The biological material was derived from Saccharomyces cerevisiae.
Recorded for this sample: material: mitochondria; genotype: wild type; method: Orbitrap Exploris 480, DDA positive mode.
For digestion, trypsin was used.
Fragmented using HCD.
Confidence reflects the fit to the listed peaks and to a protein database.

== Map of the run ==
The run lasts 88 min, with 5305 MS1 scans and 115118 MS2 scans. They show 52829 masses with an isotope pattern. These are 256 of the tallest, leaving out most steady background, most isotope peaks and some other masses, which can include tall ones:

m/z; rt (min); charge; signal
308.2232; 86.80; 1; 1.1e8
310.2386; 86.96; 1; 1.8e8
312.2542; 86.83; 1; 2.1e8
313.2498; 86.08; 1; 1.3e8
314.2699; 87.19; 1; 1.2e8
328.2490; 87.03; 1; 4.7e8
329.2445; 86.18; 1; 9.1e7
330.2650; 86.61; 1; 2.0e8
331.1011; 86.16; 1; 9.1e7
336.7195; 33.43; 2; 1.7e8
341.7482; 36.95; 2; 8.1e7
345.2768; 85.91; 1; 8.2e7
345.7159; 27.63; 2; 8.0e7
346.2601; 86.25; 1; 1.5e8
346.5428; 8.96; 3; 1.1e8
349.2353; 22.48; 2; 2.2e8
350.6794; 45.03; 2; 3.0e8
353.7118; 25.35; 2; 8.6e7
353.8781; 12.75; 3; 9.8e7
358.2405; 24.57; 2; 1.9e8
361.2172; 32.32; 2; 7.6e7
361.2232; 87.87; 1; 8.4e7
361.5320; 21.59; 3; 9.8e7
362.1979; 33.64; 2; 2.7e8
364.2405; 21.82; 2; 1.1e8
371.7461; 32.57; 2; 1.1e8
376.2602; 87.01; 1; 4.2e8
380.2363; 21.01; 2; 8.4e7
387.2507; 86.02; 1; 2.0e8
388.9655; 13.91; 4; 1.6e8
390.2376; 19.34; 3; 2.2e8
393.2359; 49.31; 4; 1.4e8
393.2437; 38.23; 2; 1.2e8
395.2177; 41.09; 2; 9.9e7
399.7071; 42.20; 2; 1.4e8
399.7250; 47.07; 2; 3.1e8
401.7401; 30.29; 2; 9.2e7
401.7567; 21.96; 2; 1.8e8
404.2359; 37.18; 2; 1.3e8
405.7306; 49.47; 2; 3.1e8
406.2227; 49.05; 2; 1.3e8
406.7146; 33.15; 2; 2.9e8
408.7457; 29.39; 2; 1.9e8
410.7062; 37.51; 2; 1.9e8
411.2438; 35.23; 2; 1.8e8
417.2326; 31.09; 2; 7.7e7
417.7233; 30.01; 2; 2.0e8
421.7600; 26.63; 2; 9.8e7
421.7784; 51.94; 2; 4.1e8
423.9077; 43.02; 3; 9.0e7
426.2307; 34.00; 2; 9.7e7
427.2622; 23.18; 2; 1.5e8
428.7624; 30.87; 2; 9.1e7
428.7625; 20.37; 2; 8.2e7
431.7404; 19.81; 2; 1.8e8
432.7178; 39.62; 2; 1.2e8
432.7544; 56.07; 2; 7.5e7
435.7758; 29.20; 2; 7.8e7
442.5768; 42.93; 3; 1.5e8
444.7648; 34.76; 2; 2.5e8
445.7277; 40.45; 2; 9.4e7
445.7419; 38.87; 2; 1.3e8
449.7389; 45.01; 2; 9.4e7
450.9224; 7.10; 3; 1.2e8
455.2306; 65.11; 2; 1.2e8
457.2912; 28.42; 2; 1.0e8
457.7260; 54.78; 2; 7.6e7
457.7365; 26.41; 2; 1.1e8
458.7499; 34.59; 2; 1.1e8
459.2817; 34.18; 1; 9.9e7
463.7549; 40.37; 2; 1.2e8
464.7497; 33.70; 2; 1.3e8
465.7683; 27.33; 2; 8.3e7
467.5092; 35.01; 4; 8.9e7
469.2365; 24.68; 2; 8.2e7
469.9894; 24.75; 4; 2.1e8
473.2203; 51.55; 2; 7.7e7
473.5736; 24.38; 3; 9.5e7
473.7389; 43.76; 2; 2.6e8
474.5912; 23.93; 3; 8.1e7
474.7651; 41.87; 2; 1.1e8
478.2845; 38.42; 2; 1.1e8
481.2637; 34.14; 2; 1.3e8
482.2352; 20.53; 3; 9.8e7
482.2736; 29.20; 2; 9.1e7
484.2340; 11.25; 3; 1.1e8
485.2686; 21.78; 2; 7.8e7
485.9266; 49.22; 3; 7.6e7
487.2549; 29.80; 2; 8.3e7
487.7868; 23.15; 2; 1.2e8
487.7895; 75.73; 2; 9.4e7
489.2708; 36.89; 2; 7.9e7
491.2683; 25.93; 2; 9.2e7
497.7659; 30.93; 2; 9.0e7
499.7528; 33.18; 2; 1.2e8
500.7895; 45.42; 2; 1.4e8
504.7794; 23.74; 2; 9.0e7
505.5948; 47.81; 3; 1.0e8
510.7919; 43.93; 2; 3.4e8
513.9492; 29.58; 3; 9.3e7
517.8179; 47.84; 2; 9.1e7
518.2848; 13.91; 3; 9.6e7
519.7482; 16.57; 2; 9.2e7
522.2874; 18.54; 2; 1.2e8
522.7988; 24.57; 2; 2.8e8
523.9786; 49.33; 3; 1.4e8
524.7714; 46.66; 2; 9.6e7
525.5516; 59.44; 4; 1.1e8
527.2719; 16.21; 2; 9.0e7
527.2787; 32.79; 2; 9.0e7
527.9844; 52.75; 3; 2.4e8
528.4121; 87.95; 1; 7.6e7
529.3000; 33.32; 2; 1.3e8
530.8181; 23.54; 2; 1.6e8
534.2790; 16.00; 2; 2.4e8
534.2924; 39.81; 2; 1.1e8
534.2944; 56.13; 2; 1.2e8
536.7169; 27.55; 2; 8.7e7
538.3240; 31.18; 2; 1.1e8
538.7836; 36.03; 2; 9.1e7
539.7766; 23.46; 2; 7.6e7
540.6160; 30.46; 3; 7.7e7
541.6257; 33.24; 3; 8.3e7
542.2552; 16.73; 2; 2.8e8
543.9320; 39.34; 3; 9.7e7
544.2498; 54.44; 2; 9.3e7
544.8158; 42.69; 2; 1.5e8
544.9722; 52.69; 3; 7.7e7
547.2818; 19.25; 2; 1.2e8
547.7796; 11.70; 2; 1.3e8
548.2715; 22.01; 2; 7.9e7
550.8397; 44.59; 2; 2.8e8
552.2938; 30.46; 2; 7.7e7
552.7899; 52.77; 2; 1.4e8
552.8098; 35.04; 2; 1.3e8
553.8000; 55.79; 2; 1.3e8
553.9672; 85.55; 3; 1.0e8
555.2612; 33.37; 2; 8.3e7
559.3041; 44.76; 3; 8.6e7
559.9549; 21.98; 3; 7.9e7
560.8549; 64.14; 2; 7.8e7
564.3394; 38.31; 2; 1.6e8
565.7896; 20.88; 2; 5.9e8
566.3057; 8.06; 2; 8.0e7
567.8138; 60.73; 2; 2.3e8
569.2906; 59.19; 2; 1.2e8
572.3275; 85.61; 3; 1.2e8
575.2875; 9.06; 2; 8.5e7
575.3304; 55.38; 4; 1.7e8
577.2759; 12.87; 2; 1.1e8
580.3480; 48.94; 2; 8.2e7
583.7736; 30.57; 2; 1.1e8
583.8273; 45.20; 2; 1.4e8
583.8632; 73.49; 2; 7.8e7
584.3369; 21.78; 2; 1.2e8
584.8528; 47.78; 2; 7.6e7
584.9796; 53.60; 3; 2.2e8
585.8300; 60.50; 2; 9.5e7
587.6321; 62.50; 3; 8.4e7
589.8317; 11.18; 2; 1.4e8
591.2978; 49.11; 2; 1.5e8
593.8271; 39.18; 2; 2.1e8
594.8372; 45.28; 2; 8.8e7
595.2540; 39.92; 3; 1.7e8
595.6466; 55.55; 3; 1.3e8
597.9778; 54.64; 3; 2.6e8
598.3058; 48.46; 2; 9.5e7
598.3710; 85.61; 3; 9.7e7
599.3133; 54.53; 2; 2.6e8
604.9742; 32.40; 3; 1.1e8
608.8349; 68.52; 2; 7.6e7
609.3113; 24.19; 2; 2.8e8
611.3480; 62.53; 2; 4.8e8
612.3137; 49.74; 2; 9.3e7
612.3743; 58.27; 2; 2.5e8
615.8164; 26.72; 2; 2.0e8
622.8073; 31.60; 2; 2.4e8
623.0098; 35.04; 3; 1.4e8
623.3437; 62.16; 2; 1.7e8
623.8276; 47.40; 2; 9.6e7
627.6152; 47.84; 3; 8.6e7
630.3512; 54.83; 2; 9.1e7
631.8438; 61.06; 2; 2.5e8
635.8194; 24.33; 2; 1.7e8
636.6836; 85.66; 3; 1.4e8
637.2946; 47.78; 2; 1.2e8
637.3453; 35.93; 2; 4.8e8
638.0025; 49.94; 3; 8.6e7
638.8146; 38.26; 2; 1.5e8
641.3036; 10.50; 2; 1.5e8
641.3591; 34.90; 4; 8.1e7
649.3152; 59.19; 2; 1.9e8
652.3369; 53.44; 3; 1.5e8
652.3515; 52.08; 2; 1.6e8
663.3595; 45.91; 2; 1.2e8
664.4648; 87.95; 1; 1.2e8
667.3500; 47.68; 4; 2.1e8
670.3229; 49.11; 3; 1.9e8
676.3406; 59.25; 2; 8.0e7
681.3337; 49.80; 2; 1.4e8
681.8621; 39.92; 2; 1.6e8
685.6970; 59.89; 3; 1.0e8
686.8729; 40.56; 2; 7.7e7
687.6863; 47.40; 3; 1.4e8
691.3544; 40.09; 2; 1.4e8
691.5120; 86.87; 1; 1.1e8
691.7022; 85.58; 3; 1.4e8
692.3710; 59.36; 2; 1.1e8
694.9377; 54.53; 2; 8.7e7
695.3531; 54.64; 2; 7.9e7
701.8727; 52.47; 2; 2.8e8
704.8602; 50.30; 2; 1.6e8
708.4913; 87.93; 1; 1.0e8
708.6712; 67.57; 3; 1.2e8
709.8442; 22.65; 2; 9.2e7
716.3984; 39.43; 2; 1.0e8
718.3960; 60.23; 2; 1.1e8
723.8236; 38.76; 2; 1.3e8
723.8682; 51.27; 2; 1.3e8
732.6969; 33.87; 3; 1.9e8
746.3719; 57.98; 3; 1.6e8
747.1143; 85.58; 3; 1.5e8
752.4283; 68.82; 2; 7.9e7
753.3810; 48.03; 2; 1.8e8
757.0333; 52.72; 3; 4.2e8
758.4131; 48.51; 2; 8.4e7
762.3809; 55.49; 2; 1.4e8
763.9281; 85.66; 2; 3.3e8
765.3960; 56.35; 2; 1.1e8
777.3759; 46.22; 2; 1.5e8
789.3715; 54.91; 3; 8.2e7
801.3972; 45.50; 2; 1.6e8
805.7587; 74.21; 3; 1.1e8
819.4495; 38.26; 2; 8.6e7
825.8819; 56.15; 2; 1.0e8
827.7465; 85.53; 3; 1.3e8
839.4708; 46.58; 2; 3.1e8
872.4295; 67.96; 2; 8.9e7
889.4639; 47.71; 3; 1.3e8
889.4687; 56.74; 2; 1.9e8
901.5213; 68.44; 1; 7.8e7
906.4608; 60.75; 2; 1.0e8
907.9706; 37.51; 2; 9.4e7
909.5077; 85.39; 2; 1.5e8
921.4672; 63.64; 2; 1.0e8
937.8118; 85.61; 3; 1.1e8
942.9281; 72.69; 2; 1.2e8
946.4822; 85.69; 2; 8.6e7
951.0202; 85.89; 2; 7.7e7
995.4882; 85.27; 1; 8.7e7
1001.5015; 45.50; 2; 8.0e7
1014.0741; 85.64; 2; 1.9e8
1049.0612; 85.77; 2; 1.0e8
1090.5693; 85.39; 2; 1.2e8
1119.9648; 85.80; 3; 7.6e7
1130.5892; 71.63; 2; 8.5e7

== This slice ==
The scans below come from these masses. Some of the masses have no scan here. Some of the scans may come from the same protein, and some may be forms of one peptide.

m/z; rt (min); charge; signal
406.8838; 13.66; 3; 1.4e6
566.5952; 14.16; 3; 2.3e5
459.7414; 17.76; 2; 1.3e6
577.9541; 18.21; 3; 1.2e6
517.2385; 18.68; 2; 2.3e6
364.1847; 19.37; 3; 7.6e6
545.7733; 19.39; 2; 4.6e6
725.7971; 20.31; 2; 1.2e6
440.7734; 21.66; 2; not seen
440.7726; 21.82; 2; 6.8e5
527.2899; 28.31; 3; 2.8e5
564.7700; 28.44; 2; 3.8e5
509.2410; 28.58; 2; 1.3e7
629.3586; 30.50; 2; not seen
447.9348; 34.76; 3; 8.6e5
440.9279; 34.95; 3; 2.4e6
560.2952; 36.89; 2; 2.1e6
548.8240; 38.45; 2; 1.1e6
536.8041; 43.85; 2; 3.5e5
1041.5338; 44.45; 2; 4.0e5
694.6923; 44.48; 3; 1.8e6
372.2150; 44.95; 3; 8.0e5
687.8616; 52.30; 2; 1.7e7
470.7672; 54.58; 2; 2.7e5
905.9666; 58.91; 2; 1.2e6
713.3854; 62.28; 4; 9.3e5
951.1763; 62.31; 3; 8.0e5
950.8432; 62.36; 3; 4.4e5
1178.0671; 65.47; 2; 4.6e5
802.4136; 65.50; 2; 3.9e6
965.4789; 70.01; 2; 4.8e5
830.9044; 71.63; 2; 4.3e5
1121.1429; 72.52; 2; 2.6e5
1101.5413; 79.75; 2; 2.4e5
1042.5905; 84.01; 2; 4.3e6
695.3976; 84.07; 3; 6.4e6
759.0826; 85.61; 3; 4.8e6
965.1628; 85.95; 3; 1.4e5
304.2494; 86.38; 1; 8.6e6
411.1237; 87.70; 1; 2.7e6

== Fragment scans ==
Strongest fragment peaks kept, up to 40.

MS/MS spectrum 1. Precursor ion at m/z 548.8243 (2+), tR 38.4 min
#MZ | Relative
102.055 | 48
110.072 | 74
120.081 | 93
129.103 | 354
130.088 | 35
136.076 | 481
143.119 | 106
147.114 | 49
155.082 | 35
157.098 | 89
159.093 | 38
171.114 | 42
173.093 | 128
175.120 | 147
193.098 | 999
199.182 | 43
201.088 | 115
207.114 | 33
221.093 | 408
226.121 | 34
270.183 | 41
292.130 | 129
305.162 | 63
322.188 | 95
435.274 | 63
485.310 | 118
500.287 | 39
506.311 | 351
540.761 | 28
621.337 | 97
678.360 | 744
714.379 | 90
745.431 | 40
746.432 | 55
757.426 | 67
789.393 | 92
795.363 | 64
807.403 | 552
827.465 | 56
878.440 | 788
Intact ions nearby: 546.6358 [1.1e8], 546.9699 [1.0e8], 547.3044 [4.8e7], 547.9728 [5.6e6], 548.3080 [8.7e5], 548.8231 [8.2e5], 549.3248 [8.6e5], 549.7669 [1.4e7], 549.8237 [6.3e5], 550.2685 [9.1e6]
Peak annotations: 147.114 -> y1 | 485.310 -> y4 | 714.379 -> y6 | 827.465 -> y7 | 157.098 -> b2 | 270.183 -> b3 | 130.088 -> y1-NH3 | 129.103 -> a2
Top hit: GVLLNDPQLK - fair

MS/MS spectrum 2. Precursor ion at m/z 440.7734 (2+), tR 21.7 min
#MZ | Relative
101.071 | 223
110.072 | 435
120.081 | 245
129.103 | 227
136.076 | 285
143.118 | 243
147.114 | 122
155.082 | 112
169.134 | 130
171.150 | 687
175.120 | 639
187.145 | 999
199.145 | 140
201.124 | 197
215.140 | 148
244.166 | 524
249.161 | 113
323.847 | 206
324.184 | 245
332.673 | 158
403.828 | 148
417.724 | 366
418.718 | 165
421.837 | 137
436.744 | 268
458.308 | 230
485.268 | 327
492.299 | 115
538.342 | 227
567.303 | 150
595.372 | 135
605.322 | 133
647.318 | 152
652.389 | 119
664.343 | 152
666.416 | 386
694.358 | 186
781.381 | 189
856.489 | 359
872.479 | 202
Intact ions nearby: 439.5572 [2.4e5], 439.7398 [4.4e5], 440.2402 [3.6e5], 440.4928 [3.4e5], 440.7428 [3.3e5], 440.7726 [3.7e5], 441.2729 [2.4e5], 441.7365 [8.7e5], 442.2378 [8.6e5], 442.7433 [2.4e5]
Peak annotations: 175.120 -> y1 | 538.342 -> y4 | 666.416 -> y5 | 215.140 -> b2 | 187.145 -> a2 | 101.071 -> imm(Q) | 110.072 -> imm(H)
Top hit: TLQLIHR - good

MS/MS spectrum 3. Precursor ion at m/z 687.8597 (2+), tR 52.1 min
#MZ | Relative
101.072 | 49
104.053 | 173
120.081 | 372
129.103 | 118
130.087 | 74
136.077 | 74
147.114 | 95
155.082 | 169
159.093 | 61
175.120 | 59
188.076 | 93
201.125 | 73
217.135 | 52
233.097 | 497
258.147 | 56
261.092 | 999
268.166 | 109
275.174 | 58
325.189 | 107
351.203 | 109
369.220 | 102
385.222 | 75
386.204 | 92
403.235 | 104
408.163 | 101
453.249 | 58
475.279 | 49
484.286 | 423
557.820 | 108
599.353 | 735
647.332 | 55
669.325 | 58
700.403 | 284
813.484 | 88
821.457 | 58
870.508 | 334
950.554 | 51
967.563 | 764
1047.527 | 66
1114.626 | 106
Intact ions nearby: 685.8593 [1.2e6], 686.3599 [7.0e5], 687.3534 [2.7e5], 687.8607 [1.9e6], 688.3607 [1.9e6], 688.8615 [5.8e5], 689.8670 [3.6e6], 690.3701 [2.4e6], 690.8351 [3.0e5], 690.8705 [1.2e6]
Peak annotations: 147.114 -> y1 | 275.174 -> y2 | 403.235 -> y3 | 599.353 -> y5 | 700.403 -> y6 | 813.484 -> y7 | 870.508 -> y8 | 967.563 -> y9 | 484.286 -> y9²⁺ | 1114.626 -> y10 | 557.820 -> y10²⁺ | 261.092 -> b2 | 408.163 -> b3 | 129.103 -> y1-H2O | 130.087 -> y1-NH3 | 258.147 -> y2-NH3 | 385.222 -> y3-H2O | 386.204 -> y3-NH3 | 475.279 -> y9-H2O²⁺ | 233.097 -> a2 | 155.082 -> PG internal | 268.166 -> PGL internal | 325.189 -> PVQ internal | 453.249 -> PVQQ internal | 101.072 -> imm(Q) | 104.053 -> imm(M) | 120.081 -> imm(F)
Top hit: MEFPGLTPVQQK - firm

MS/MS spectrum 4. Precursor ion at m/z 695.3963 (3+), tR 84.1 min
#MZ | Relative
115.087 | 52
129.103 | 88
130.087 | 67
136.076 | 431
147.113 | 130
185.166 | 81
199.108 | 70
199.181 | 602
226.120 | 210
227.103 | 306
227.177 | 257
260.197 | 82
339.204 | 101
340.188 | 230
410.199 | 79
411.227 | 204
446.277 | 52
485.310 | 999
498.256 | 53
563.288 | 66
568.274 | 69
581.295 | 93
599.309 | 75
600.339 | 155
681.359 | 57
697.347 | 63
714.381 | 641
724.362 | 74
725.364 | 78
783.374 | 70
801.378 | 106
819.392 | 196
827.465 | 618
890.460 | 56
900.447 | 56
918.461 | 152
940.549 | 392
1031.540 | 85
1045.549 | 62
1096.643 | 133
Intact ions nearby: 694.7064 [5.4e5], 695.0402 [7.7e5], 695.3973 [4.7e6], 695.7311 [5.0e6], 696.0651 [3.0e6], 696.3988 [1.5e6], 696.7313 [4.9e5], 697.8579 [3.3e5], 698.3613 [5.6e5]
Peak annotations: 147.113 -> y1 | 260.197 -> y2 | 485.310 -> y4 | 600.339 -> y5 | 714.381 -> y6 | 827.465 -> y7 | 940.549 -> y8 | 1096.643 -> y10 | 227.177 -> b2 | 129.103 -> y1-H2O | 130.087 -> y1-NH3 | 697.347 -> y6-NH3 | 199.181 -> a2 | 199.108 -> PE-CO internal | 226.120 -> PQ internal | 227.103 -> PE internal | 339.204 -> PQL internal | 340.188 -> LPE internal | 411.227 -> PEIA internal | 498.256 -> PEIAS internal | 599.309 -> PEIAST internal | 136.076 -> imm(Y)
Top hit: ILPEIASTYGVLLNDPQLK - firm

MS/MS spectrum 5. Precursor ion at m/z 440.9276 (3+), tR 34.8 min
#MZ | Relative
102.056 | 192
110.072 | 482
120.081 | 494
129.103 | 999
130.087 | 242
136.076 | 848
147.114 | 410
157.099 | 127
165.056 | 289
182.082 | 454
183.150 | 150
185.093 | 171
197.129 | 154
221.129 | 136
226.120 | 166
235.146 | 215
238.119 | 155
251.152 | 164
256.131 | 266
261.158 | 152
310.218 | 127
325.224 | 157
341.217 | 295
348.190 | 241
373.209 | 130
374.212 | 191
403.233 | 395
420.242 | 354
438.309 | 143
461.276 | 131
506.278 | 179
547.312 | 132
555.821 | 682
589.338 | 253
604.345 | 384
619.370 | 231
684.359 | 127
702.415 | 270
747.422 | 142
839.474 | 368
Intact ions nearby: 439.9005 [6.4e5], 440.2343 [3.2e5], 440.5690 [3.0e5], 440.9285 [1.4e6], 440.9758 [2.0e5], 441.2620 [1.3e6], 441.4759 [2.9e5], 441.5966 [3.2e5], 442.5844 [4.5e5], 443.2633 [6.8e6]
Peak annotations: 147.114 -> y1 | 261.158 -> y2 | 348.190 -> y3 | 461.276 -> y4 | 589.338 -> y5 | 702.415 -> y6 | 839.474 -> y7 | 420.242 -> y7²⁺ | 555.821 -> y10²⁺ | 604.345 -> y11²⁺ | 403.233 -> y11³⁺ | 619.370 -> b6 | 129.103 -> y1-H2O | 130.087 -> y1-NH3 | 547.312 -> y10-NH3²⁺ | 183.150 -> a2 | 238.119 -> PSA-H2O internal | 256.131 -> PSA internal | 506.278 -> PSAIH internal | 110.072 -> imm(H)
Top hit: IPSAIHLQISNK - firm

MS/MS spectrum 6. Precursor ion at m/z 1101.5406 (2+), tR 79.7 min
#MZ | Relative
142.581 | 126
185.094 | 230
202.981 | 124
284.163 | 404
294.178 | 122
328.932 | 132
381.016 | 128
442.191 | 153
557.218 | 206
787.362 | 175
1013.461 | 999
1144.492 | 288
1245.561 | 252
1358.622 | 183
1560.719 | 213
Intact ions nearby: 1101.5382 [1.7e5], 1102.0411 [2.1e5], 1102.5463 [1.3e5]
Peak annotations: 294.178 -> y2 | 787.362 -> y6 | 1013.461 -> y8 | 1144.492 -> y9 | 1245.561 -> y10 | 1358.622 -> y11 | 1560.719 -> y13 | 185.094 -> b2-H2O | 284.163 -> b3-H2O | 442.191 -> PESQ internal | 557.218 -> PESQD internal
Top hit: TTVLNLSDLTMPESQDYFK - good

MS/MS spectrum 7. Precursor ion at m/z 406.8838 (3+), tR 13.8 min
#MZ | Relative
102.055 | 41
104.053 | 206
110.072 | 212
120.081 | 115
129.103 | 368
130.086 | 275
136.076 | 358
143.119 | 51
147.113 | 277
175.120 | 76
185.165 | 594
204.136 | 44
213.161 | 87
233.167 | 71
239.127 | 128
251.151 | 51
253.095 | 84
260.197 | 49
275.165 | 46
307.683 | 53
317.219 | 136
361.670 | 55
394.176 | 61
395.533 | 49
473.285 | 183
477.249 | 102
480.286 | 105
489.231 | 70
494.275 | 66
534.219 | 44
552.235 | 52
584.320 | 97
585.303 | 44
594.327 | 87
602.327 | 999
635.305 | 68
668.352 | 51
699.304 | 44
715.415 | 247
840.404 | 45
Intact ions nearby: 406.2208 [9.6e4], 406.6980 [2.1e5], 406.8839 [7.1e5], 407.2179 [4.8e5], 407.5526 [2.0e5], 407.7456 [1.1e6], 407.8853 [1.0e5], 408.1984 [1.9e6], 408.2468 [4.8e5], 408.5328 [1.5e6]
Peak annotations: 147.113 -> y1 | 260.197 -> y2 | 317.219 -> y3 | 480.286 -> y4 | 594.327 -> y5 | 840.404 -> y7 | 489.231 -> y8²⁺ | 494.275 -> b4 | 129.103 -> y1-H2O | 130.086 -> y1-NH3 | 477.249 -> b4-NH3 | 239.127 -> b4-NH3²⁺ | 361.670 -> b6-NH3²⁺ | 104.053 -> imm(M) | 110.072 -> imm(H) | 136.076 -> imm(Y)
Top hit: KIHDMNYGLK - firm

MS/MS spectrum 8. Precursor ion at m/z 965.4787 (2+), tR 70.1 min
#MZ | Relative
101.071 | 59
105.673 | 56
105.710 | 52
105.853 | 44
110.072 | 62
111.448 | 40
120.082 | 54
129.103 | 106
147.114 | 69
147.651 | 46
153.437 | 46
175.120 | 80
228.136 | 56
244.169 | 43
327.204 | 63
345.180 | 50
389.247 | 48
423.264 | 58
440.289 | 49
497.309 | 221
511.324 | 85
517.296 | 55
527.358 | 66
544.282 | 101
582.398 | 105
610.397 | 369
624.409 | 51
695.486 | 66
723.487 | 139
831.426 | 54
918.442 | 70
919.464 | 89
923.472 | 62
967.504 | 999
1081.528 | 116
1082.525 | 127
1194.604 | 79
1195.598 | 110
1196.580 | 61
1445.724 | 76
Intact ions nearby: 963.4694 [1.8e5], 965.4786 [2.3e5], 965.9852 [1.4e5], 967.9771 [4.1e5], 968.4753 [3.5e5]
Peak annotations: 147.114 -> y1 | 389.247 -> y3 | 517.296 -> y4 | 831.426 -> y7 | 918.442 -> y8 | 1081.528 -> y9 | 1194.604 -> y10 | 129.103 -> y1-H2O | 1082.525 -> b10-NH3 | 101.071 -> imm(Q) | 1195.598 -> y10 iso1
Top hit: IN[+0.9840]GSLSYLYSDAQQLEK - fair; else INGSLSYLYSDAQ[+0.9840]QLEK - speculative

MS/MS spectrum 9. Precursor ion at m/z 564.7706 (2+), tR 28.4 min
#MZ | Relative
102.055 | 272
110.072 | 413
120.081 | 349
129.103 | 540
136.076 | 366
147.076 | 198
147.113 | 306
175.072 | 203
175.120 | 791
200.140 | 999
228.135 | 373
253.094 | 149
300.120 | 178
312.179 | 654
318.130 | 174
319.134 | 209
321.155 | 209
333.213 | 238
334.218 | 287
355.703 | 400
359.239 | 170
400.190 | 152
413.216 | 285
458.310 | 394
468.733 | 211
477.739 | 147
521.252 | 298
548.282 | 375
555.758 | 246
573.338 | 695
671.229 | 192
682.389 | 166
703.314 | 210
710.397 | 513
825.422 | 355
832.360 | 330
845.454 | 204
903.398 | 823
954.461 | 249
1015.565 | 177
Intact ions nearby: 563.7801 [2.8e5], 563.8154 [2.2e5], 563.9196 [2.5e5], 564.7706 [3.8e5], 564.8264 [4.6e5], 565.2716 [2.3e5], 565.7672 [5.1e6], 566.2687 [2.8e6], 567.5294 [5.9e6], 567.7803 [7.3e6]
Peak annotations: 175.120 -> y1 | 359.239 -> y3 | 458.310 -> y4 | 573.338 -> y5 | 710.397 -> y6 | 355.703 -> y6²⁺ | 825.422 -> y7 | 413.216 -> y7²⁺ | 954.461 -> y8 | 477.739 -> y8²⁺ | 521.252 -> y9²⁺ | 175.072 -> b2 | 671.229 -> b6 | 468.733 -> y8-H2O²⁺ | 147.076 -> a2 | 253.094 -> DH internal | 102.055 -> imm(E) | 110.072 -> imm(H)
Top hit: SSEDHDVIAR - firm

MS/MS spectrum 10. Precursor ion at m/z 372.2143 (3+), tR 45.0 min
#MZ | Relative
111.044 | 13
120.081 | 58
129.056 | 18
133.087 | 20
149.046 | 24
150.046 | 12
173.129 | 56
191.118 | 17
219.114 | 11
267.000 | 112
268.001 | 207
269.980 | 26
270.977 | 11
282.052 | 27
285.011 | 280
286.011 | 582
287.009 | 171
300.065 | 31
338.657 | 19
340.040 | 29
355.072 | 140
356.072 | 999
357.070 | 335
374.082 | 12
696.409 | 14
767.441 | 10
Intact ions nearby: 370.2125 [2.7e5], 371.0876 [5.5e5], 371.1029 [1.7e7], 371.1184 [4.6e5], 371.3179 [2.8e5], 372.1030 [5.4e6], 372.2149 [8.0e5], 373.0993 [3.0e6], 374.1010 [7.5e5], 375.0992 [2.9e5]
Peak annotations: 696.409 -> y6 | 767.441 -> y7 | 173.129 -> a2 | 120.081 -> imm(F)
Top hit: SIFAAVEHIK - tentative

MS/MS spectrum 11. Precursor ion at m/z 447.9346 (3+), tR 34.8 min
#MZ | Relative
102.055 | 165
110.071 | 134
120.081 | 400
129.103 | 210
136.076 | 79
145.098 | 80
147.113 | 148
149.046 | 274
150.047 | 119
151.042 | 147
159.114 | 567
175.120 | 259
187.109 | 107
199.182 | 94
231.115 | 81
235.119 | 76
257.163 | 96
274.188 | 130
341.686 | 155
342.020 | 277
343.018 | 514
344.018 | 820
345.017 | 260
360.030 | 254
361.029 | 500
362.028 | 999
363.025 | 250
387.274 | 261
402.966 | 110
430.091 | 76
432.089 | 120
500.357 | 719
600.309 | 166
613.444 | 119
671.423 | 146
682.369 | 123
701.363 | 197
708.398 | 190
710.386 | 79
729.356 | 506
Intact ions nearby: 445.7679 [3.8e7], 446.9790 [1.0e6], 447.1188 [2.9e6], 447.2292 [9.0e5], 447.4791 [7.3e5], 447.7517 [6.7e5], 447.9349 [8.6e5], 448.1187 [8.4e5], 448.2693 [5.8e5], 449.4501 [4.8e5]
Peak annotations: 175.120 -> y1 | 274.188 -> y2 | 387.274 -> y3 | 500.357 -> y4 | 613.444 -> y5 | 600.309 -> b5 | 729.356 -> b6 | 257.163 -> y2-NH3 | 701.363 -> a6 | 102.055 -> imm(E)
Top hit: LRDTNEILIVR - firm

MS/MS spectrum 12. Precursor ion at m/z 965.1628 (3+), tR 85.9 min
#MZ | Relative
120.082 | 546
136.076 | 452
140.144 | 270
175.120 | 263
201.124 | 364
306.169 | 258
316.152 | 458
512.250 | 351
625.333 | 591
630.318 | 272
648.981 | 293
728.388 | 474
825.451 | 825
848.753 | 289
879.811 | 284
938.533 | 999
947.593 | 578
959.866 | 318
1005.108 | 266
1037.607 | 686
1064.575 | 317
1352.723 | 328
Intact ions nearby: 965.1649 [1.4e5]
Peak annotations: 175.120 -> y1 | 512.250 -> y4 | 625.333 -> y5 | 825.451 -> y7 | 938.533 -> y8 | 1037.607 -> y9 | 316.152 -> b3 | 728.388 -> b7 | 201.124 -> VT internal | 136.076 -> imm(Y)
Top hit: SEVLEAVTEEPEDISDIVISLISSYR - good

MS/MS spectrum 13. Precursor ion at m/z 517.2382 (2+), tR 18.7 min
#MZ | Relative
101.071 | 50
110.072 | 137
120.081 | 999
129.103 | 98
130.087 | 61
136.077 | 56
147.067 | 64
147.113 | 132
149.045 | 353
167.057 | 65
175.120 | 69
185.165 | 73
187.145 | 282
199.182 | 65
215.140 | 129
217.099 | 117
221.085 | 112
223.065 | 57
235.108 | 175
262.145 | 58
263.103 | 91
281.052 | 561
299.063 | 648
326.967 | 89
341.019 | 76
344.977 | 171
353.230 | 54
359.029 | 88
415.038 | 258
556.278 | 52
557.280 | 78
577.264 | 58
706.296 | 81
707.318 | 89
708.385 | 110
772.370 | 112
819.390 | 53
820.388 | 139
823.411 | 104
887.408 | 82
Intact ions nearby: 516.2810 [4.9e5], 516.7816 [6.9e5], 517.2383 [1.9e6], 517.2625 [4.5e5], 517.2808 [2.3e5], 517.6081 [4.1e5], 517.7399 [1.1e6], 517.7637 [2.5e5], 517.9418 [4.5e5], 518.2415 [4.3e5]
Peak annotations: 147.113 -> y1 | 556.278 -> y4 | 263.103 -> b2 | 129.103 -> y1-H2O | 130.087 -> y1-NH3 | 235.108 -> a2 | 101.071 -> imm(Q) | 120.081 -> imm(F) | 136.077 -> imm(Y)
Top hit: FDSQYM[+15.9949]VK - good

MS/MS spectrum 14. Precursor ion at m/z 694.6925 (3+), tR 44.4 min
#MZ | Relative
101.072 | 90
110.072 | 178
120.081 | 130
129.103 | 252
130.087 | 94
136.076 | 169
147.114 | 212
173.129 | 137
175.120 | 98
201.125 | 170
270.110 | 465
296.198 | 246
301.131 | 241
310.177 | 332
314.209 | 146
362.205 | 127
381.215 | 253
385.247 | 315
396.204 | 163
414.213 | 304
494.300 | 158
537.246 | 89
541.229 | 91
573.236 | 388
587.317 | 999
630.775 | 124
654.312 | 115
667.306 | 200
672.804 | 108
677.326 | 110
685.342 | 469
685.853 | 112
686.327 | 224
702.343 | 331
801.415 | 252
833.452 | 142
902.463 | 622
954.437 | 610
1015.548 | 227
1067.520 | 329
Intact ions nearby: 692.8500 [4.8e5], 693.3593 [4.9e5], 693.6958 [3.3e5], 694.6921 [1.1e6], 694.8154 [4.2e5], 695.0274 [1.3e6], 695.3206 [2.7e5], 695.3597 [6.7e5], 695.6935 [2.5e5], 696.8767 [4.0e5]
Peak annotations: 147.114 -> y1 | 362.205 -> y4 | 587.317 -> y6 | 702.343 -> y7 | 801.415 -> y8 | 902.463 -> y9 | 1015.548 -> y10 | 301.131 -> b2 | 414.213 -> b3 | 954.437 -> b9 | 1067.520 -> b10 | 129.103 -> y1-H2O | 130.087 -> y1-NH3 | 201.125 -> y2-NH3 | 396.204 -> b3-H2O | 270.110 -> PGD internal | 296.198 -> ITV-H2O internal | 314.209 -> ITV internal | 541.229 -> PSSPGD internal | 101.072 -> imm(Q) | 110.072 -> imm(H) | 136.076 -> imm(Y)
Top hit: HYLPSSPGDIITVDPQSGAK - firm

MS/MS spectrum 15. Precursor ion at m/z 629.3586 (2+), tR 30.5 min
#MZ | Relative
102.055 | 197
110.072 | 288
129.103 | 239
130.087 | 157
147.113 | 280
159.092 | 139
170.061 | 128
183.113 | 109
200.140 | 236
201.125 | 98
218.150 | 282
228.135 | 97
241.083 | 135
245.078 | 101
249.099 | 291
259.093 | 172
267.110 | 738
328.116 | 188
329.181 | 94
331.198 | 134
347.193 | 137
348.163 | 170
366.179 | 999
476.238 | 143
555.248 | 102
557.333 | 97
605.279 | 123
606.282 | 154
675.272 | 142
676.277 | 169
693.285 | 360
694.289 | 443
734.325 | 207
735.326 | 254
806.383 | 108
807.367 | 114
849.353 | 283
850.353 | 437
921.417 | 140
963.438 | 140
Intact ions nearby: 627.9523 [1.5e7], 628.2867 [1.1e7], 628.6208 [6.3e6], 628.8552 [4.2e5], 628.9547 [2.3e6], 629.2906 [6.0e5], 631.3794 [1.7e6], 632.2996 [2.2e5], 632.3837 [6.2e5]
Peak annotations: 147.113 -> y1 | 331.198 -> y3 | 129.103 -> y1-H2O | 130.087 -> y1-NH3 | 110.072 -> imm(H)
Top hit: VLHNFLTTPSK at M+1 - speculative

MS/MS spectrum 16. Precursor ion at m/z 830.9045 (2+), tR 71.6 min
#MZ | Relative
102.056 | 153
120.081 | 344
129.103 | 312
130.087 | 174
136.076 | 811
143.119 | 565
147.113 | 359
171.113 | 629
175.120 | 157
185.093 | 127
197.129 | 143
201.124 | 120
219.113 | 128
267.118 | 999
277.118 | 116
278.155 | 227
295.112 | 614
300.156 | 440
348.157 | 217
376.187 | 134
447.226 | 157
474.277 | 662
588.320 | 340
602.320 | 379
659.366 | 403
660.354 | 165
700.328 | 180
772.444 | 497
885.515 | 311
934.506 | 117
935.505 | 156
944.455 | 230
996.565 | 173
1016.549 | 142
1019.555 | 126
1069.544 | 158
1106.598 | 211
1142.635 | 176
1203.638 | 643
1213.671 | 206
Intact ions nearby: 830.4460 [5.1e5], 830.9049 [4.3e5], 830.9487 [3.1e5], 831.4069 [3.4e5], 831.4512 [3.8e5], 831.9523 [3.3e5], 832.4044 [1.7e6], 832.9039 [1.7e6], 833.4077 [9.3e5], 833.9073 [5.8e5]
Peak annotations: 147.113 -> y1 | 1019.555 -> y9 | 1203.638 -> y11 | 602.320 -> y11²⁺ | 295.112 -> b2 | 129.103 -> y1-H2O | 130.087 -> y1-NH3 | 267.118 -> a2 | 348.157 -> YPS internal | 102.056 -> imm(E) | 136.076 -> imm(Y)
Top hit: MYYPSSDLEAMIIK - good

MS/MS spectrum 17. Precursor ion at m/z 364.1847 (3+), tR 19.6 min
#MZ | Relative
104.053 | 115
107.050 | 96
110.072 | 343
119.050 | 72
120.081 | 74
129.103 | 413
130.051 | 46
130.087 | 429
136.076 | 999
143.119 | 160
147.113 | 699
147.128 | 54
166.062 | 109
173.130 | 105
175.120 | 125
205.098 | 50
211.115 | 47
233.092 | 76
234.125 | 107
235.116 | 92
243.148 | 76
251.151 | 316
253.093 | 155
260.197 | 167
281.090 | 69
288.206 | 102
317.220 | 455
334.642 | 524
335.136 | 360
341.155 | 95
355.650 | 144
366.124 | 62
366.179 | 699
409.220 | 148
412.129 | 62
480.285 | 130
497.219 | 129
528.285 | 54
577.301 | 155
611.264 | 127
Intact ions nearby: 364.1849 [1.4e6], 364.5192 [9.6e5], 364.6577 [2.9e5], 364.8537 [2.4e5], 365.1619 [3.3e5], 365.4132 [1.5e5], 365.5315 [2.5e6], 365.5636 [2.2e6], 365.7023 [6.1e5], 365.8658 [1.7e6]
Relative to scan 7, this peptide measures about 128.10 Da lighter. The peaks in common include that scan's y1, y2, y3 and y4. Moved by the same mass: that scan's b4 to 366.179 (b3 here).
Peak annotations: 147.113 -> y1 | 260.197 -> y2 | 317.220 -> y3 | 480.285 -> y4 | 251.151 -> b2 | 366.179 -> b3 | 497.219 -> b4 | 611.264 -> b5 | 129.103 -> y1-H2O | 130.087 -> y1-NH3 | 577.301 -> y5-NH3 | 253.093 -> HD internal | 335.136 -> NYG internal | 104.053 -> imm(M) | 110.072 -> imm(H) | 136.076 -> imm(Y)
Top hit: IHDMNYGLK - firm

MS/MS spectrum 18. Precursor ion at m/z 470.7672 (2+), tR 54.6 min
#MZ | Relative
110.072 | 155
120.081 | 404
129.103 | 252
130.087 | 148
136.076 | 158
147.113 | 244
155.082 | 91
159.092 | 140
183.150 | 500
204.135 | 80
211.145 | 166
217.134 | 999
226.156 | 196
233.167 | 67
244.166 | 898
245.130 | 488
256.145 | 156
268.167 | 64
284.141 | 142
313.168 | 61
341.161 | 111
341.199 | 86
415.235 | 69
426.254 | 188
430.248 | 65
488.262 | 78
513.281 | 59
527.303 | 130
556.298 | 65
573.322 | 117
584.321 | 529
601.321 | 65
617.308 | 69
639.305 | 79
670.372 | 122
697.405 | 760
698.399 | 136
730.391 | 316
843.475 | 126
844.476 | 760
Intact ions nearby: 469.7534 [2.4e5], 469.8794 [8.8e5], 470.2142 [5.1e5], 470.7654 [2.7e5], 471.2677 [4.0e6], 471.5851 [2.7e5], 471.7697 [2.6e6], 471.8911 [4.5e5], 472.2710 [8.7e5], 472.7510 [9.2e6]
Peak annotations: 147.113 -> y1 | 204.135 -> y2 | 341.199 -> y3 | 488.262 -> y4 | 617.308 -> y5 | 730.391 -> y6 | 843.475 -> y7 | 211.145 -> b2 | 129.103 -> y1-H2O | 130.087 -> y1-NH3 | 183.150 -> a2 | 110.072 -> imm(H) | 120.081 -> imm(F)
Top hit: PILEFHGK - firm

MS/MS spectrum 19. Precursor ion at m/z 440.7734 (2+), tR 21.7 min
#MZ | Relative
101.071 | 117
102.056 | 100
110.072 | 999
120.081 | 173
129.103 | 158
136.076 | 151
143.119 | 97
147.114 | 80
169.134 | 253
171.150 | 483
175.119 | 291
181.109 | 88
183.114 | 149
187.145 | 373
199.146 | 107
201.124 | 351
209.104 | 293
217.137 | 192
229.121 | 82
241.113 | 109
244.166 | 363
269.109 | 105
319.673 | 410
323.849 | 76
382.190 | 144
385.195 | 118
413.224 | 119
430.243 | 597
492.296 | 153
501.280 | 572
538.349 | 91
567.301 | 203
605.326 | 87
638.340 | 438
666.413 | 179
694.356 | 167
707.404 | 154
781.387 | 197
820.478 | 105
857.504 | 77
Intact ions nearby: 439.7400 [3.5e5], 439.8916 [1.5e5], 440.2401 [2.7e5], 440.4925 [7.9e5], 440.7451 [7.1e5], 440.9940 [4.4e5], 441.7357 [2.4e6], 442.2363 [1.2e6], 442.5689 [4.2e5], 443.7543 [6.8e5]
Same precursor as scan 2 and at about the same time. Shared peaks include scan 2's y1, y4 and y5.
Peak annotations: 175.119 -> y1 | 538.349 -> y4 | 666.413 -> y5 | 187.145 -> a2 | 492.296 -> QLIH internal | 101.071 -> imm(Q) | 110.072 -> imm(H)
Top hit: TLQLIHR - good

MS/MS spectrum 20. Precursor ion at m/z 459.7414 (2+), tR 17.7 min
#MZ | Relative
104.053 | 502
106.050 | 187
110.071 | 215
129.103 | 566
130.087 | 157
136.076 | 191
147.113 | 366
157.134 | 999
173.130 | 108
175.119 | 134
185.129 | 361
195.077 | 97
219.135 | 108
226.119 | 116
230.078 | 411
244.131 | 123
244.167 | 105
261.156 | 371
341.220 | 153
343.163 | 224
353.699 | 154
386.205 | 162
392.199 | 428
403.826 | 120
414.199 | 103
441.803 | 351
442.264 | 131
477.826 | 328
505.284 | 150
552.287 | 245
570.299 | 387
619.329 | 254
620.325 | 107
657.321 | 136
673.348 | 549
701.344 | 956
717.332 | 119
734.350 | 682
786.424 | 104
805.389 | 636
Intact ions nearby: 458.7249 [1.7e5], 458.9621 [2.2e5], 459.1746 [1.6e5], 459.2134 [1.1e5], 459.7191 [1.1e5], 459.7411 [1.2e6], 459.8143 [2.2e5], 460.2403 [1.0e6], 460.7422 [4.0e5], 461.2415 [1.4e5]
Peak annotations: 147.113 -> y1 | 261.156 -> y2 | 392.199 -> y3 | 505.284 -> y4 | 619.329 -> y5 | 734.350 -> y6 | 805.389 -> y7 | 185.129 -> b2 | 414.199 -> b4 | 129.103 -> y1-H2O | 130.087 -> y1-NH3 | 244.131 -> y2-NH3 | 717.332 -> y6-NH3 | 157.134 -> a2 | 386.205 -> a4 | 230.078 -> N[+0.9840]N internal | 343.163 -> N[+0.9840]NI internal | 104.053 -> imm(M)
Top hit: LAN[+0.9840]NIMNK - good; else LANN[+0.9840]IMNK - speculative
The doubt is over which residue is modified.

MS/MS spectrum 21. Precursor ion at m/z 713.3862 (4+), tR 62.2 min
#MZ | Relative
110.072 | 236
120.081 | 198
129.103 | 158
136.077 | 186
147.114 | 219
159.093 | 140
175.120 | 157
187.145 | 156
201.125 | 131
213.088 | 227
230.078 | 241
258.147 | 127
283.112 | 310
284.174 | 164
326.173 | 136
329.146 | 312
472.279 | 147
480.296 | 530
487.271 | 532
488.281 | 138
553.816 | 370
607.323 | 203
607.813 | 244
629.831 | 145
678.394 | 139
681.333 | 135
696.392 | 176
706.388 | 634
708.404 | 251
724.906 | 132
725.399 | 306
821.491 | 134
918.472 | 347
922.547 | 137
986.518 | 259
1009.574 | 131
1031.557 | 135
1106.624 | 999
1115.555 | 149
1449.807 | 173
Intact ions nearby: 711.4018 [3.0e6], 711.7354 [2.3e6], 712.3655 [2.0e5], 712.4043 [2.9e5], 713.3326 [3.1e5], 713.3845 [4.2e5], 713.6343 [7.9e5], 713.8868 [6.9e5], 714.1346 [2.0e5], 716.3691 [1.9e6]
Peak annotations: 147.114 -> y1 | 284.174 -> y2 | 480.296 -> y4 | 708.404 -> y6 | 821.491 -> y7 | 922.547 -> y8 | 1009.574 -> y9 | 1106.624 -> y10 | 553.816 -> y10²⁺ | 607.323 -> b5 | 706.388 -> b6 | 918.472 -> b8 | 1031.557 -> b9 | 129.103 -> y1-H2O | 607.813 -> b11-H2O²⁺ | 678.394 -> a6 | 213.088 -> PD internal | 230.078 -> ND internal | 258.147 -> SAV internal | 326.173 -> PDL internal | 329.146 -> VND internal | 110.072 -> imm(H)
Top hit: LLHENVPDLNSAVNDIPSTLDIPVHK - good

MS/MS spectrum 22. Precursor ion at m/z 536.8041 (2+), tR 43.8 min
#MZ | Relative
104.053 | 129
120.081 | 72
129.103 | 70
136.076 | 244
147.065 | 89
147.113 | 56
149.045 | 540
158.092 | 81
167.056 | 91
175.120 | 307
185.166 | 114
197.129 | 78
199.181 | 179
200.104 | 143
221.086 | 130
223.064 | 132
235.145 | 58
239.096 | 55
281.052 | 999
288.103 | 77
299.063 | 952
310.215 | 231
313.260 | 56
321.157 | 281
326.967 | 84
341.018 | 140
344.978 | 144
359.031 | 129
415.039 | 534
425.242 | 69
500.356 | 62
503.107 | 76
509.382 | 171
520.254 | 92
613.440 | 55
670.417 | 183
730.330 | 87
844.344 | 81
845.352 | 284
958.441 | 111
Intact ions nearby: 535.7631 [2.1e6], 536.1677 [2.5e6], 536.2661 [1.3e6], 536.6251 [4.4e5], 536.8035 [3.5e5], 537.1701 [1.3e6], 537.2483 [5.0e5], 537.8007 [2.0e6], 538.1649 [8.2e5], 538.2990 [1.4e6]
Against scan 11, the neutral mass is about 269.19 Da lighter. Shared peaks include that scan's y1, y4 and y5.
Peak annotations: 175.120 -> y1 | 500.356 -> y4 | 613.440 -> y5 | 158.092 -> y1-NH3
Top hit: DTNEILIVR - good

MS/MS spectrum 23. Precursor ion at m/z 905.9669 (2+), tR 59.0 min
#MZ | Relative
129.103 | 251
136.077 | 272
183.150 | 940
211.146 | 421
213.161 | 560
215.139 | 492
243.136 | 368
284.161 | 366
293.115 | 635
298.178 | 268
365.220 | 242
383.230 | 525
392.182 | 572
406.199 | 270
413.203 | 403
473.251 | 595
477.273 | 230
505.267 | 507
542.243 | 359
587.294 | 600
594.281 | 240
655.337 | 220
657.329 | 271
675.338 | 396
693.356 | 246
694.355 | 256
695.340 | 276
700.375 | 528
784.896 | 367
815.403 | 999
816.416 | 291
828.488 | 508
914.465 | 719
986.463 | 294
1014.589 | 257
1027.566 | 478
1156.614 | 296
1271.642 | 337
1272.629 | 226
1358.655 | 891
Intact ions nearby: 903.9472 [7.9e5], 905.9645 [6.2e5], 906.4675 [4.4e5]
Peak annotations: 473.251 -> y4 | 587.294 -> y5 | 700.375 -> y6 | 815.403 -> y7 | 914.465 -> y8 | 1027.566 -> y9 | 1156.614 -> y10 | 1271.642 -> y11 | 1358.655 -> y12 | 784.896 -> y14²⁺ | 243.136 -> b2 | 655.337 -> b6 | 505.267 -> y9-H2O²⁺ | 215.139 -> a2 | 183.150 -> PI-CO internal | 211.146 -> PI internal | 213.161 -> LV internal | 298.178 -> PIS internal | 413.203 -> PISD internal
Top hit: LEPISDELVDINPNSR - firm

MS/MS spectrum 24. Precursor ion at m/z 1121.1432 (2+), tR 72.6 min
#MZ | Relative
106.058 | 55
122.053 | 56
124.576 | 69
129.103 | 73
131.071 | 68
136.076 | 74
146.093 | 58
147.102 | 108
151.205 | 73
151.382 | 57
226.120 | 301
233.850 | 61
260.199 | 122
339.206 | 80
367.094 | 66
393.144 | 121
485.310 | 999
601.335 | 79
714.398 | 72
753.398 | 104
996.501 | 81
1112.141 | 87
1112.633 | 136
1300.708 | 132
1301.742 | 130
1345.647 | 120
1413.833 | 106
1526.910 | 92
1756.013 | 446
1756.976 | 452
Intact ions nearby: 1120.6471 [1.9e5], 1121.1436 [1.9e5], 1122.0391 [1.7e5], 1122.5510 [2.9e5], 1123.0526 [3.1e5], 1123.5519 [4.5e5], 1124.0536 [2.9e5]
Peak annotations: 260.199 -> y2 | 485.310 -> y4 | 601.335 -> b11²⁺ | 1413.833 -> b13 | 1526.910 -> b14 | 129.103 -> y1-H2O | 1112.141 -> parent-NH3²⁺ | 339.206 -> PQL internal | 136.076 -> imm(Y)
Top hit: RILPEIASTYGVLLNDPQLK at M+1 - fair; else RILPEIASTYGVLLN[+0.9840]DPQLK - speculative
Deamidation and a 13C precursor both add about 1 Da.

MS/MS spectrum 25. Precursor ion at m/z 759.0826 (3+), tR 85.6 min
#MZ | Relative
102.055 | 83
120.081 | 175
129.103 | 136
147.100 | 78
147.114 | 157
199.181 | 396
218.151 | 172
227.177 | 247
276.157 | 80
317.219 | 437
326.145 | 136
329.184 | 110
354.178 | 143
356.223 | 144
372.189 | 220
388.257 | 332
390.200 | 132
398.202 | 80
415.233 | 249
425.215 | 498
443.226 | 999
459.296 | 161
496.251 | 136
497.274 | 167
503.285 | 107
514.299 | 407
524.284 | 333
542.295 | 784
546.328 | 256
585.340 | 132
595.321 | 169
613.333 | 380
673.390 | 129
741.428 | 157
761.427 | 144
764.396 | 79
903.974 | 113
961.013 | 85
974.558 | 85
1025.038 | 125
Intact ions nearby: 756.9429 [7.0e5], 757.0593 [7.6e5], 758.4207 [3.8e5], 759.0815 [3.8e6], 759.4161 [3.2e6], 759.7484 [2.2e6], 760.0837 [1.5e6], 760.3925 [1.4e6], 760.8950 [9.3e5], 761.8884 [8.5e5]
Peak annotations: 147.114 -> y1 | 276.157 -> y2 | 390.200 -> y3 | 503.285 -> y4 | 974.558 -> y9 | 903.974 -> y16²⁺ | 1025.038 -> y18²⁺ | 227.177 -> b2 | 356.223 -> b3 | 673.390 -> b6 | 129.103 -> y1-H2O | 372.189 -> y3-H2O | 199.181 -> a2 | 102.055 -> imm(E) | 120.081 -> imm(F)
Top hit: LLEIGFRDDLETISGILNEK - good

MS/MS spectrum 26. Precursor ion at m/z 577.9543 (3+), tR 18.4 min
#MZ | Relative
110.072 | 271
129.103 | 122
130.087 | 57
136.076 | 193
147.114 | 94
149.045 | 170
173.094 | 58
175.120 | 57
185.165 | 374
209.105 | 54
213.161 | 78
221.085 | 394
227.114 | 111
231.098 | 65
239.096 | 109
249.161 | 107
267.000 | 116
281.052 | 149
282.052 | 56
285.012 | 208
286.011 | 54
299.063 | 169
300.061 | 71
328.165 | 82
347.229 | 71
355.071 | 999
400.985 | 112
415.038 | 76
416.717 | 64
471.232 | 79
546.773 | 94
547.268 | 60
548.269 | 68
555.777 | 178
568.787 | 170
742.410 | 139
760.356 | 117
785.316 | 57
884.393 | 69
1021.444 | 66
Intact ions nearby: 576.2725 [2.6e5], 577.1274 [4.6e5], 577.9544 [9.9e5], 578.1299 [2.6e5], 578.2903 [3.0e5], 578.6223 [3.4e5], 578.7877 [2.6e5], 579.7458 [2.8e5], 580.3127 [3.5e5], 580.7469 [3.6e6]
Peak annotations: 227.114 -> y2 | 328.165 -> y3 | 785.316 -> y7 | 884.393 -> y8 | 1021.444 -> y9 | 760.356 -> y15²⁺ | 213.161 -> b2 | 209.105 -> y2-H2O | 185.165 -> a2 | 110.072 -> imm(H)
Top hit: VLGSGPISHVNNNDTHA - good

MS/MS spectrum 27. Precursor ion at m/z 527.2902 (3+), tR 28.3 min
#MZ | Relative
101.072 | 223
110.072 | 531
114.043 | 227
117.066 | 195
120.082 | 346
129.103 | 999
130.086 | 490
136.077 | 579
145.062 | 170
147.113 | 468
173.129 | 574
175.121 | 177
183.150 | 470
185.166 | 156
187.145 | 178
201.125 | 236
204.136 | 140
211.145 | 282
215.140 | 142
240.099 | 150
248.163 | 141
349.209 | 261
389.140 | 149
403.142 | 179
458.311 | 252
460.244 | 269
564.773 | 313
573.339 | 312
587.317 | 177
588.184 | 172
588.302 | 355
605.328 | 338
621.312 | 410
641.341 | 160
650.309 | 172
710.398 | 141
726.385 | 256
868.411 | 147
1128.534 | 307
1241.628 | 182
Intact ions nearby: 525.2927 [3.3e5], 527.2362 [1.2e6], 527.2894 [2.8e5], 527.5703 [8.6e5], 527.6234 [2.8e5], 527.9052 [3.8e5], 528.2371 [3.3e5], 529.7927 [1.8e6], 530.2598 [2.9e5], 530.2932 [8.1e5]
Compared with scan 9, the neutral mass is about 451.32 Da heavier. The peaks in common include that scan's y1, y4, y5 and y6.
Peak annotations: 175.121 -> y1 | 458.311 -> y4 | 573.339 -> y5 | 710.398 -> y6 | 1128.534 -> y10 | 564.773 -> y10²⁺ | 1241.628 -> y11 | 621.312 -> y11²⁺ | 726.385 -> y13²⁺ | 110.072 -> imm(H)
Top hit: KPILSSEDHDVIAR - firm

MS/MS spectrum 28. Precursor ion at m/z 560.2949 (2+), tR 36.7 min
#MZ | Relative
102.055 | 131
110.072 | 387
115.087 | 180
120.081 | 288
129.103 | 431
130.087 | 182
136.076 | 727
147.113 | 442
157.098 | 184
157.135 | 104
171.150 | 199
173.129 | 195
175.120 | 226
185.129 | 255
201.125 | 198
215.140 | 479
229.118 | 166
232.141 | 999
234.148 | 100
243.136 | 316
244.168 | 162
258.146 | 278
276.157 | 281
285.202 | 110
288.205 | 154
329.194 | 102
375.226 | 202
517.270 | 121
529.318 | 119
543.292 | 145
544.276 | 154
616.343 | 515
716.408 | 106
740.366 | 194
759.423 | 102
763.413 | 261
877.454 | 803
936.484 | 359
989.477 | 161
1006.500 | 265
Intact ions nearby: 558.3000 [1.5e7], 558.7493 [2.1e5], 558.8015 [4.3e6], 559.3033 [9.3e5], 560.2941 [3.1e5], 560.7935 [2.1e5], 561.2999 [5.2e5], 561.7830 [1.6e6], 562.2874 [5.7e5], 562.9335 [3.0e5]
Peak annotations: 175.120 -> y1 | 329.194 -> y3 | 529.318 -> y5 | 616.343 -> y6 | 763.413 -> y7 | 877.454 -> y8 | 1006.500 -> y9 | 243.136 -> b2 | 989.477 -> y9-NH3 | 215.140 -> a2 | 258.146 -> SLG internal | 102.055 -> imm(E) | 120.081 -> imm(F)
Top hit: IENFSSLGPR - firm

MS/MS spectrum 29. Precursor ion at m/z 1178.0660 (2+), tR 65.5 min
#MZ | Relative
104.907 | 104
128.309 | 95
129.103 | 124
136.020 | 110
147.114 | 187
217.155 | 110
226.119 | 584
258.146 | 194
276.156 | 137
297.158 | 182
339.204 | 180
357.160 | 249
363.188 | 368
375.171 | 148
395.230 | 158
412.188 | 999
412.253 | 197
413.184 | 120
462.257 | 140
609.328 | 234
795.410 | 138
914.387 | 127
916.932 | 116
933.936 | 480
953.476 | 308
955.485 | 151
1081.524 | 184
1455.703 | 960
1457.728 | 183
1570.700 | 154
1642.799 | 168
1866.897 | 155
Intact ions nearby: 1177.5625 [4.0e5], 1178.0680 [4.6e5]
Peak annotations: 147.114 -> y1 | 276.156 -> y2 | 363.188 -> y3 | 462.257 -> y4 | 609.328 -> y5 | 795.410 -> y6 | 953.476 -> y8 | 1081.524 -> y9 | 1455.703 -> y12 | 1570.700 -> y13 | 1866.897 -> y16 | 933.936 -> y16²⁺ | 258.146 -> y2-H2O | 339.204 -> b4-H2O | 129.103 -> a2 | 226.119 -> PQ internal | 297.158 -> PQA internal | 357.160 -> MPQ internal
Top hit: VGISMPQADPNYQGTWFVSEK at M+1 - firm

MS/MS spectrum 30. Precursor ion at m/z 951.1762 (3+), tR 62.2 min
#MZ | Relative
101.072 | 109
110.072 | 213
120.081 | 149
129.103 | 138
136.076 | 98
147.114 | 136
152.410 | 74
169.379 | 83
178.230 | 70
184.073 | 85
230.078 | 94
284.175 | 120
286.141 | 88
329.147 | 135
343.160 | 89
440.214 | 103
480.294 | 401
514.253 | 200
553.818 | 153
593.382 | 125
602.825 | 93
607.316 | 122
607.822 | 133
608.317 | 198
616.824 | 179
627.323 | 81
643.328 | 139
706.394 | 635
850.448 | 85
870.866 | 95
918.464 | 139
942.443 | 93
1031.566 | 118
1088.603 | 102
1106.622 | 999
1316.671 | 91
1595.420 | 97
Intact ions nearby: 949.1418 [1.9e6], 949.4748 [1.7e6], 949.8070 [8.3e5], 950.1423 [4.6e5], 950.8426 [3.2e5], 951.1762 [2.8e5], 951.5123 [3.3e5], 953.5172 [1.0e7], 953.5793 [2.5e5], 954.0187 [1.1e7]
Peak annotations: 147.114 -> y1 | 284.175 -> y2 | 480.294 -> y4 | 593.382 -> y5 | 1106.622 -> y10 | 553.818 -> y10²⁺ | 607.316 -> b5 | 706.394 -> b6 | 918.464 -> b8 | 1031.566 -> b9 | 616.824 -> b11²⁺ | 129.103 -> y1-H2O | 1088.603 -> y10-H2O | 607.822 -> b11-H2O²⁺ | 608.317 -> b11-NH3²⁺ | 643.328 -> b12-H2O²⁺ | 230.078 -> ND internal | 286.141 -> PST internal | 329.147 -> VND internal | 514.253 -> PSTLD internal | 110.072 -> imm(H)
Top hit: LLHENVPDLNSAVNDIPSTLDIPVHK at M+1 - good

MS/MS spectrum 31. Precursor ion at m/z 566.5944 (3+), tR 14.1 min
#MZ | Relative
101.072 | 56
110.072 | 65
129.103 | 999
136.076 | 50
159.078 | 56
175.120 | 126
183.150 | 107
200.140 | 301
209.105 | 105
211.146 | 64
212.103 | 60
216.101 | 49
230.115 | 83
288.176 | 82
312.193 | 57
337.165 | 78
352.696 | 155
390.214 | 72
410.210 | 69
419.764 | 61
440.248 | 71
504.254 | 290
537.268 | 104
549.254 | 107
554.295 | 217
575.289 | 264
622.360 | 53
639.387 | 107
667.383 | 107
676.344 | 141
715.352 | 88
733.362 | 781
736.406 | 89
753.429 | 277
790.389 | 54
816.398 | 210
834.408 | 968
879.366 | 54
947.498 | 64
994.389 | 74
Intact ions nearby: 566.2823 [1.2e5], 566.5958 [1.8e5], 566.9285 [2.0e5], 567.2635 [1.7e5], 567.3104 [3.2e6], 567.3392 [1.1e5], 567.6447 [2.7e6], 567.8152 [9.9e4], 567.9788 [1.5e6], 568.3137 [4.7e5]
Peak annotations: 175.120 -> y1 | 288.176 -> y4²⁺ | 352.696 -> y5²⁺ | 410.210 -> y6²⁺ | 549.254 -> y8²⁺ | 216.101 -> b2 | 879.366 -> b7 | 994.389 -> b8 | 101.072 -> imm(Q) | 136.076 -> imm(Y)
Top hit: SQNRDYDDEPFRR - good
Probably co-isolated: AKPLTQNITGTANTNR [z=3] - 200.140 -> b2 | 504.254 -> y4 | 575.289 -> y5 | 639.387 -> b6 | 676.344 -> y6 | 733.362 -> y7 | 753.429 -> b7 | 834.408 -> y8 | 947.498 -> y9

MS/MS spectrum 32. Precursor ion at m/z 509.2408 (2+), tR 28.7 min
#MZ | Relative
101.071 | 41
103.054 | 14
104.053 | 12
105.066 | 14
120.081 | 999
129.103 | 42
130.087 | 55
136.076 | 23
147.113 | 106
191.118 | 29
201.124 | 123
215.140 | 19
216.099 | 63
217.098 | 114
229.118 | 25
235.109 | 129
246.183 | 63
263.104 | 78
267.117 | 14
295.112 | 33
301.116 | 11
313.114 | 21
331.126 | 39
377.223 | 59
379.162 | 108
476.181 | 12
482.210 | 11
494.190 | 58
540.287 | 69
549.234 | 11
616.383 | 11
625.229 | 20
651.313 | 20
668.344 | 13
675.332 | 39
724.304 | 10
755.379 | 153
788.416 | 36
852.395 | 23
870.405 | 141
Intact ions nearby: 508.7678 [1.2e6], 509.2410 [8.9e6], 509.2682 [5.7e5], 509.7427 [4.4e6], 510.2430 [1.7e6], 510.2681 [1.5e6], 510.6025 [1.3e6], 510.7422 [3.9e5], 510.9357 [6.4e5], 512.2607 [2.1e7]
Relative to scan 13, this peptide measures about 15.99 Da lighter. Recurring here: scan 13's b2 and y1. Moved by the same mass: that scan's y4 to 540.287.
Peak annotations: 147.113 -> y1 | 246.183 -> y2 | 377.223 -> y3 | 540.287 -> y4 | 668.344 -> y5 | 755.379 -> y6 | 870.405 -> y7 | 263.104 -> b2 | 129.103 -> y1-H2O | 130.087 -> y1-NH3 | 651.313 -> y5-NH3 | 852.395 -> y7-H2O | 235.109 -> a2 | 216.099 -> SQ internal | 267.117 -> YM-CO internal | 295.112 -> YM internal | 313.114 -> DSQ-H2O internal | 331.126 -> DSQ internal | 379.162 -> SQY internal | 494.190 -> DSQY internal | 101.071 -> imm(Q) | 104.053 -> imm(M) | 120.081 -> imm(F) | 136.076 -> imm(Y)
Top hit: FDSQYMVK - firm

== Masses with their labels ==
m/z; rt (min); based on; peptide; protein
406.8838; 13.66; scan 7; KIHDMNYGLK; MSS116
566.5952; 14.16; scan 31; SQNRDYDDEPFRR; MSS116
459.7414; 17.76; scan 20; LAN[+0.9840]NIMNK (site uncertain); MSS116
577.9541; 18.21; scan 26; VLGSGPISHVNNNDTHA; SLM3
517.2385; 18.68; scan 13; FDSQYM[+15.9949]VK; MSS116
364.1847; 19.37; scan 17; IHDMNYGLK; MSS116
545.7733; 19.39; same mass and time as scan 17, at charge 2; IHDMNYGLK; MSS116
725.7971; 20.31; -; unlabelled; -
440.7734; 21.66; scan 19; TLQLIHR; HNT2
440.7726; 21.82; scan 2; TLQLIHR; HNT2
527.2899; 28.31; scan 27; KPILSSEDHDVIAR; MSS116
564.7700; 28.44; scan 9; SSEDHDVIAR; MSS116
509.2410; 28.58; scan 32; FDSQYMVK; MSS116
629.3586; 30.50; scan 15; VLHNFLTTPSK at M+1 (only a guess); MDM10, if the peptide is right
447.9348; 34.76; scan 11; LRDTNEILIVR; SLM3
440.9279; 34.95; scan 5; IPSAIHLQISNK; MDM10
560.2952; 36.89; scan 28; IENFSSLGPR; SLM3
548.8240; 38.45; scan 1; GVLLNDPQLK (uncertain); MSS116, if the peptide is right
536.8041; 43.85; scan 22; DTNEILIVR; SLM3
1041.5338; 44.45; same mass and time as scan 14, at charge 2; HYLPSSPGDIITVDPQSGAK; SLM3
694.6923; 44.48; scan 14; HYLPSSPGDIITVDPQSGAK; SLM3
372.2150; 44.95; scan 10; SIFAAVEHIK (uncertain); MSS116, if the peptide is right
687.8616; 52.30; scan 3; MEFPGLTPVQQK; MSS116
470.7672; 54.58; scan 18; PILEFHGK; MSS116
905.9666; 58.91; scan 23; LEPISDELVDINPNSR; MDM10
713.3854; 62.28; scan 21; LLHENVPDLNSAVNDIPSTLDIPVHK; MDM10
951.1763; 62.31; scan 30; LLHENVPDLNSAVNDIPSTLDIPVHK at M+1; MDM10
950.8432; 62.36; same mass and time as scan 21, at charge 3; LLHENVPDLNSAVNDIPSTLDIPVHK; MDM10
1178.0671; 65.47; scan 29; VGISMPQADPNYQGTWFVSEK at M+1; SLM3
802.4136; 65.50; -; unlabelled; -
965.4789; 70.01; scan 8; IN[+0.9840]GSLSYLYSDAQQLEK (uncertain); MDM10, if the peptide is right
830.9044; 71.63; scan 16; MYYPSSDLEAMIIK; MDM10
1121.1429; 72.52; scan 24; RILPEIASTYGVLLNDPQLK at M+1 (uncertain); MSS116
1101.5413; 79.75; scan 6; TTVLNLSDLTMPESQDYFK; HNT2
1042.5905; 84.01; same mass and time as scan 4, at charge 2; ILPEIASTYGVLLNDPQLK; MSS116
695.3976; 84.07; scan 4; ILPEIASTYGVLLNDPQLK; MSS116
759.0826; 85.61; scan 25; LLEIGFRDDLETISGILNEK; MSS116
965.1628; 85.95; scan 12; SEVLEAVTEEPEDISDIVISLISSYR; MSS116
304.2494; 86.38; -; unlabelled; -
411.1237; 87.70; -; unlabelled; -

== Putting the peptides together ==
- Scans 2, 6 and 19: 2 peptides of Bis(5'-adenosyl)-triphosphatase (HNT2, P49775). These scans cover residues 44-69 of its 206 residues.
- Scans 3, 4, 7, 9, 12, 13, 17, 18, 20, 24, 25, 27, 31 and 32: 13 peptides of ATP-dependent RNA helicase MSS116, mitochondrial (MSS116, P15424). These scans cover residues 124-135, 138-151, 175-182, 202-211, 272-291, 315-322, 402-409, 513-538, 550-569 and 627-639 of its 664 residues. Scans 1 and 10 may belong here too.
- Scans 5, 16, 21, 23 and 30: 4 peptides of Mitochondrial distribution and morphology protein 10 (MDM10, P18409). These scans cover residues 39-50, 146-159, 331-346 and 350-375 of its 493 residues. Scans 8 and 15 may belong here too.
- Scans 11, 14, 22, 26, 28 and 29: 6 peptides of Mitochondrial tRNA-specific 2-thiouridylase 1 (SLM3, Q12093). These scans cover residues 245-264, 282-313, 327-336 and 401-417 of its 417 residues.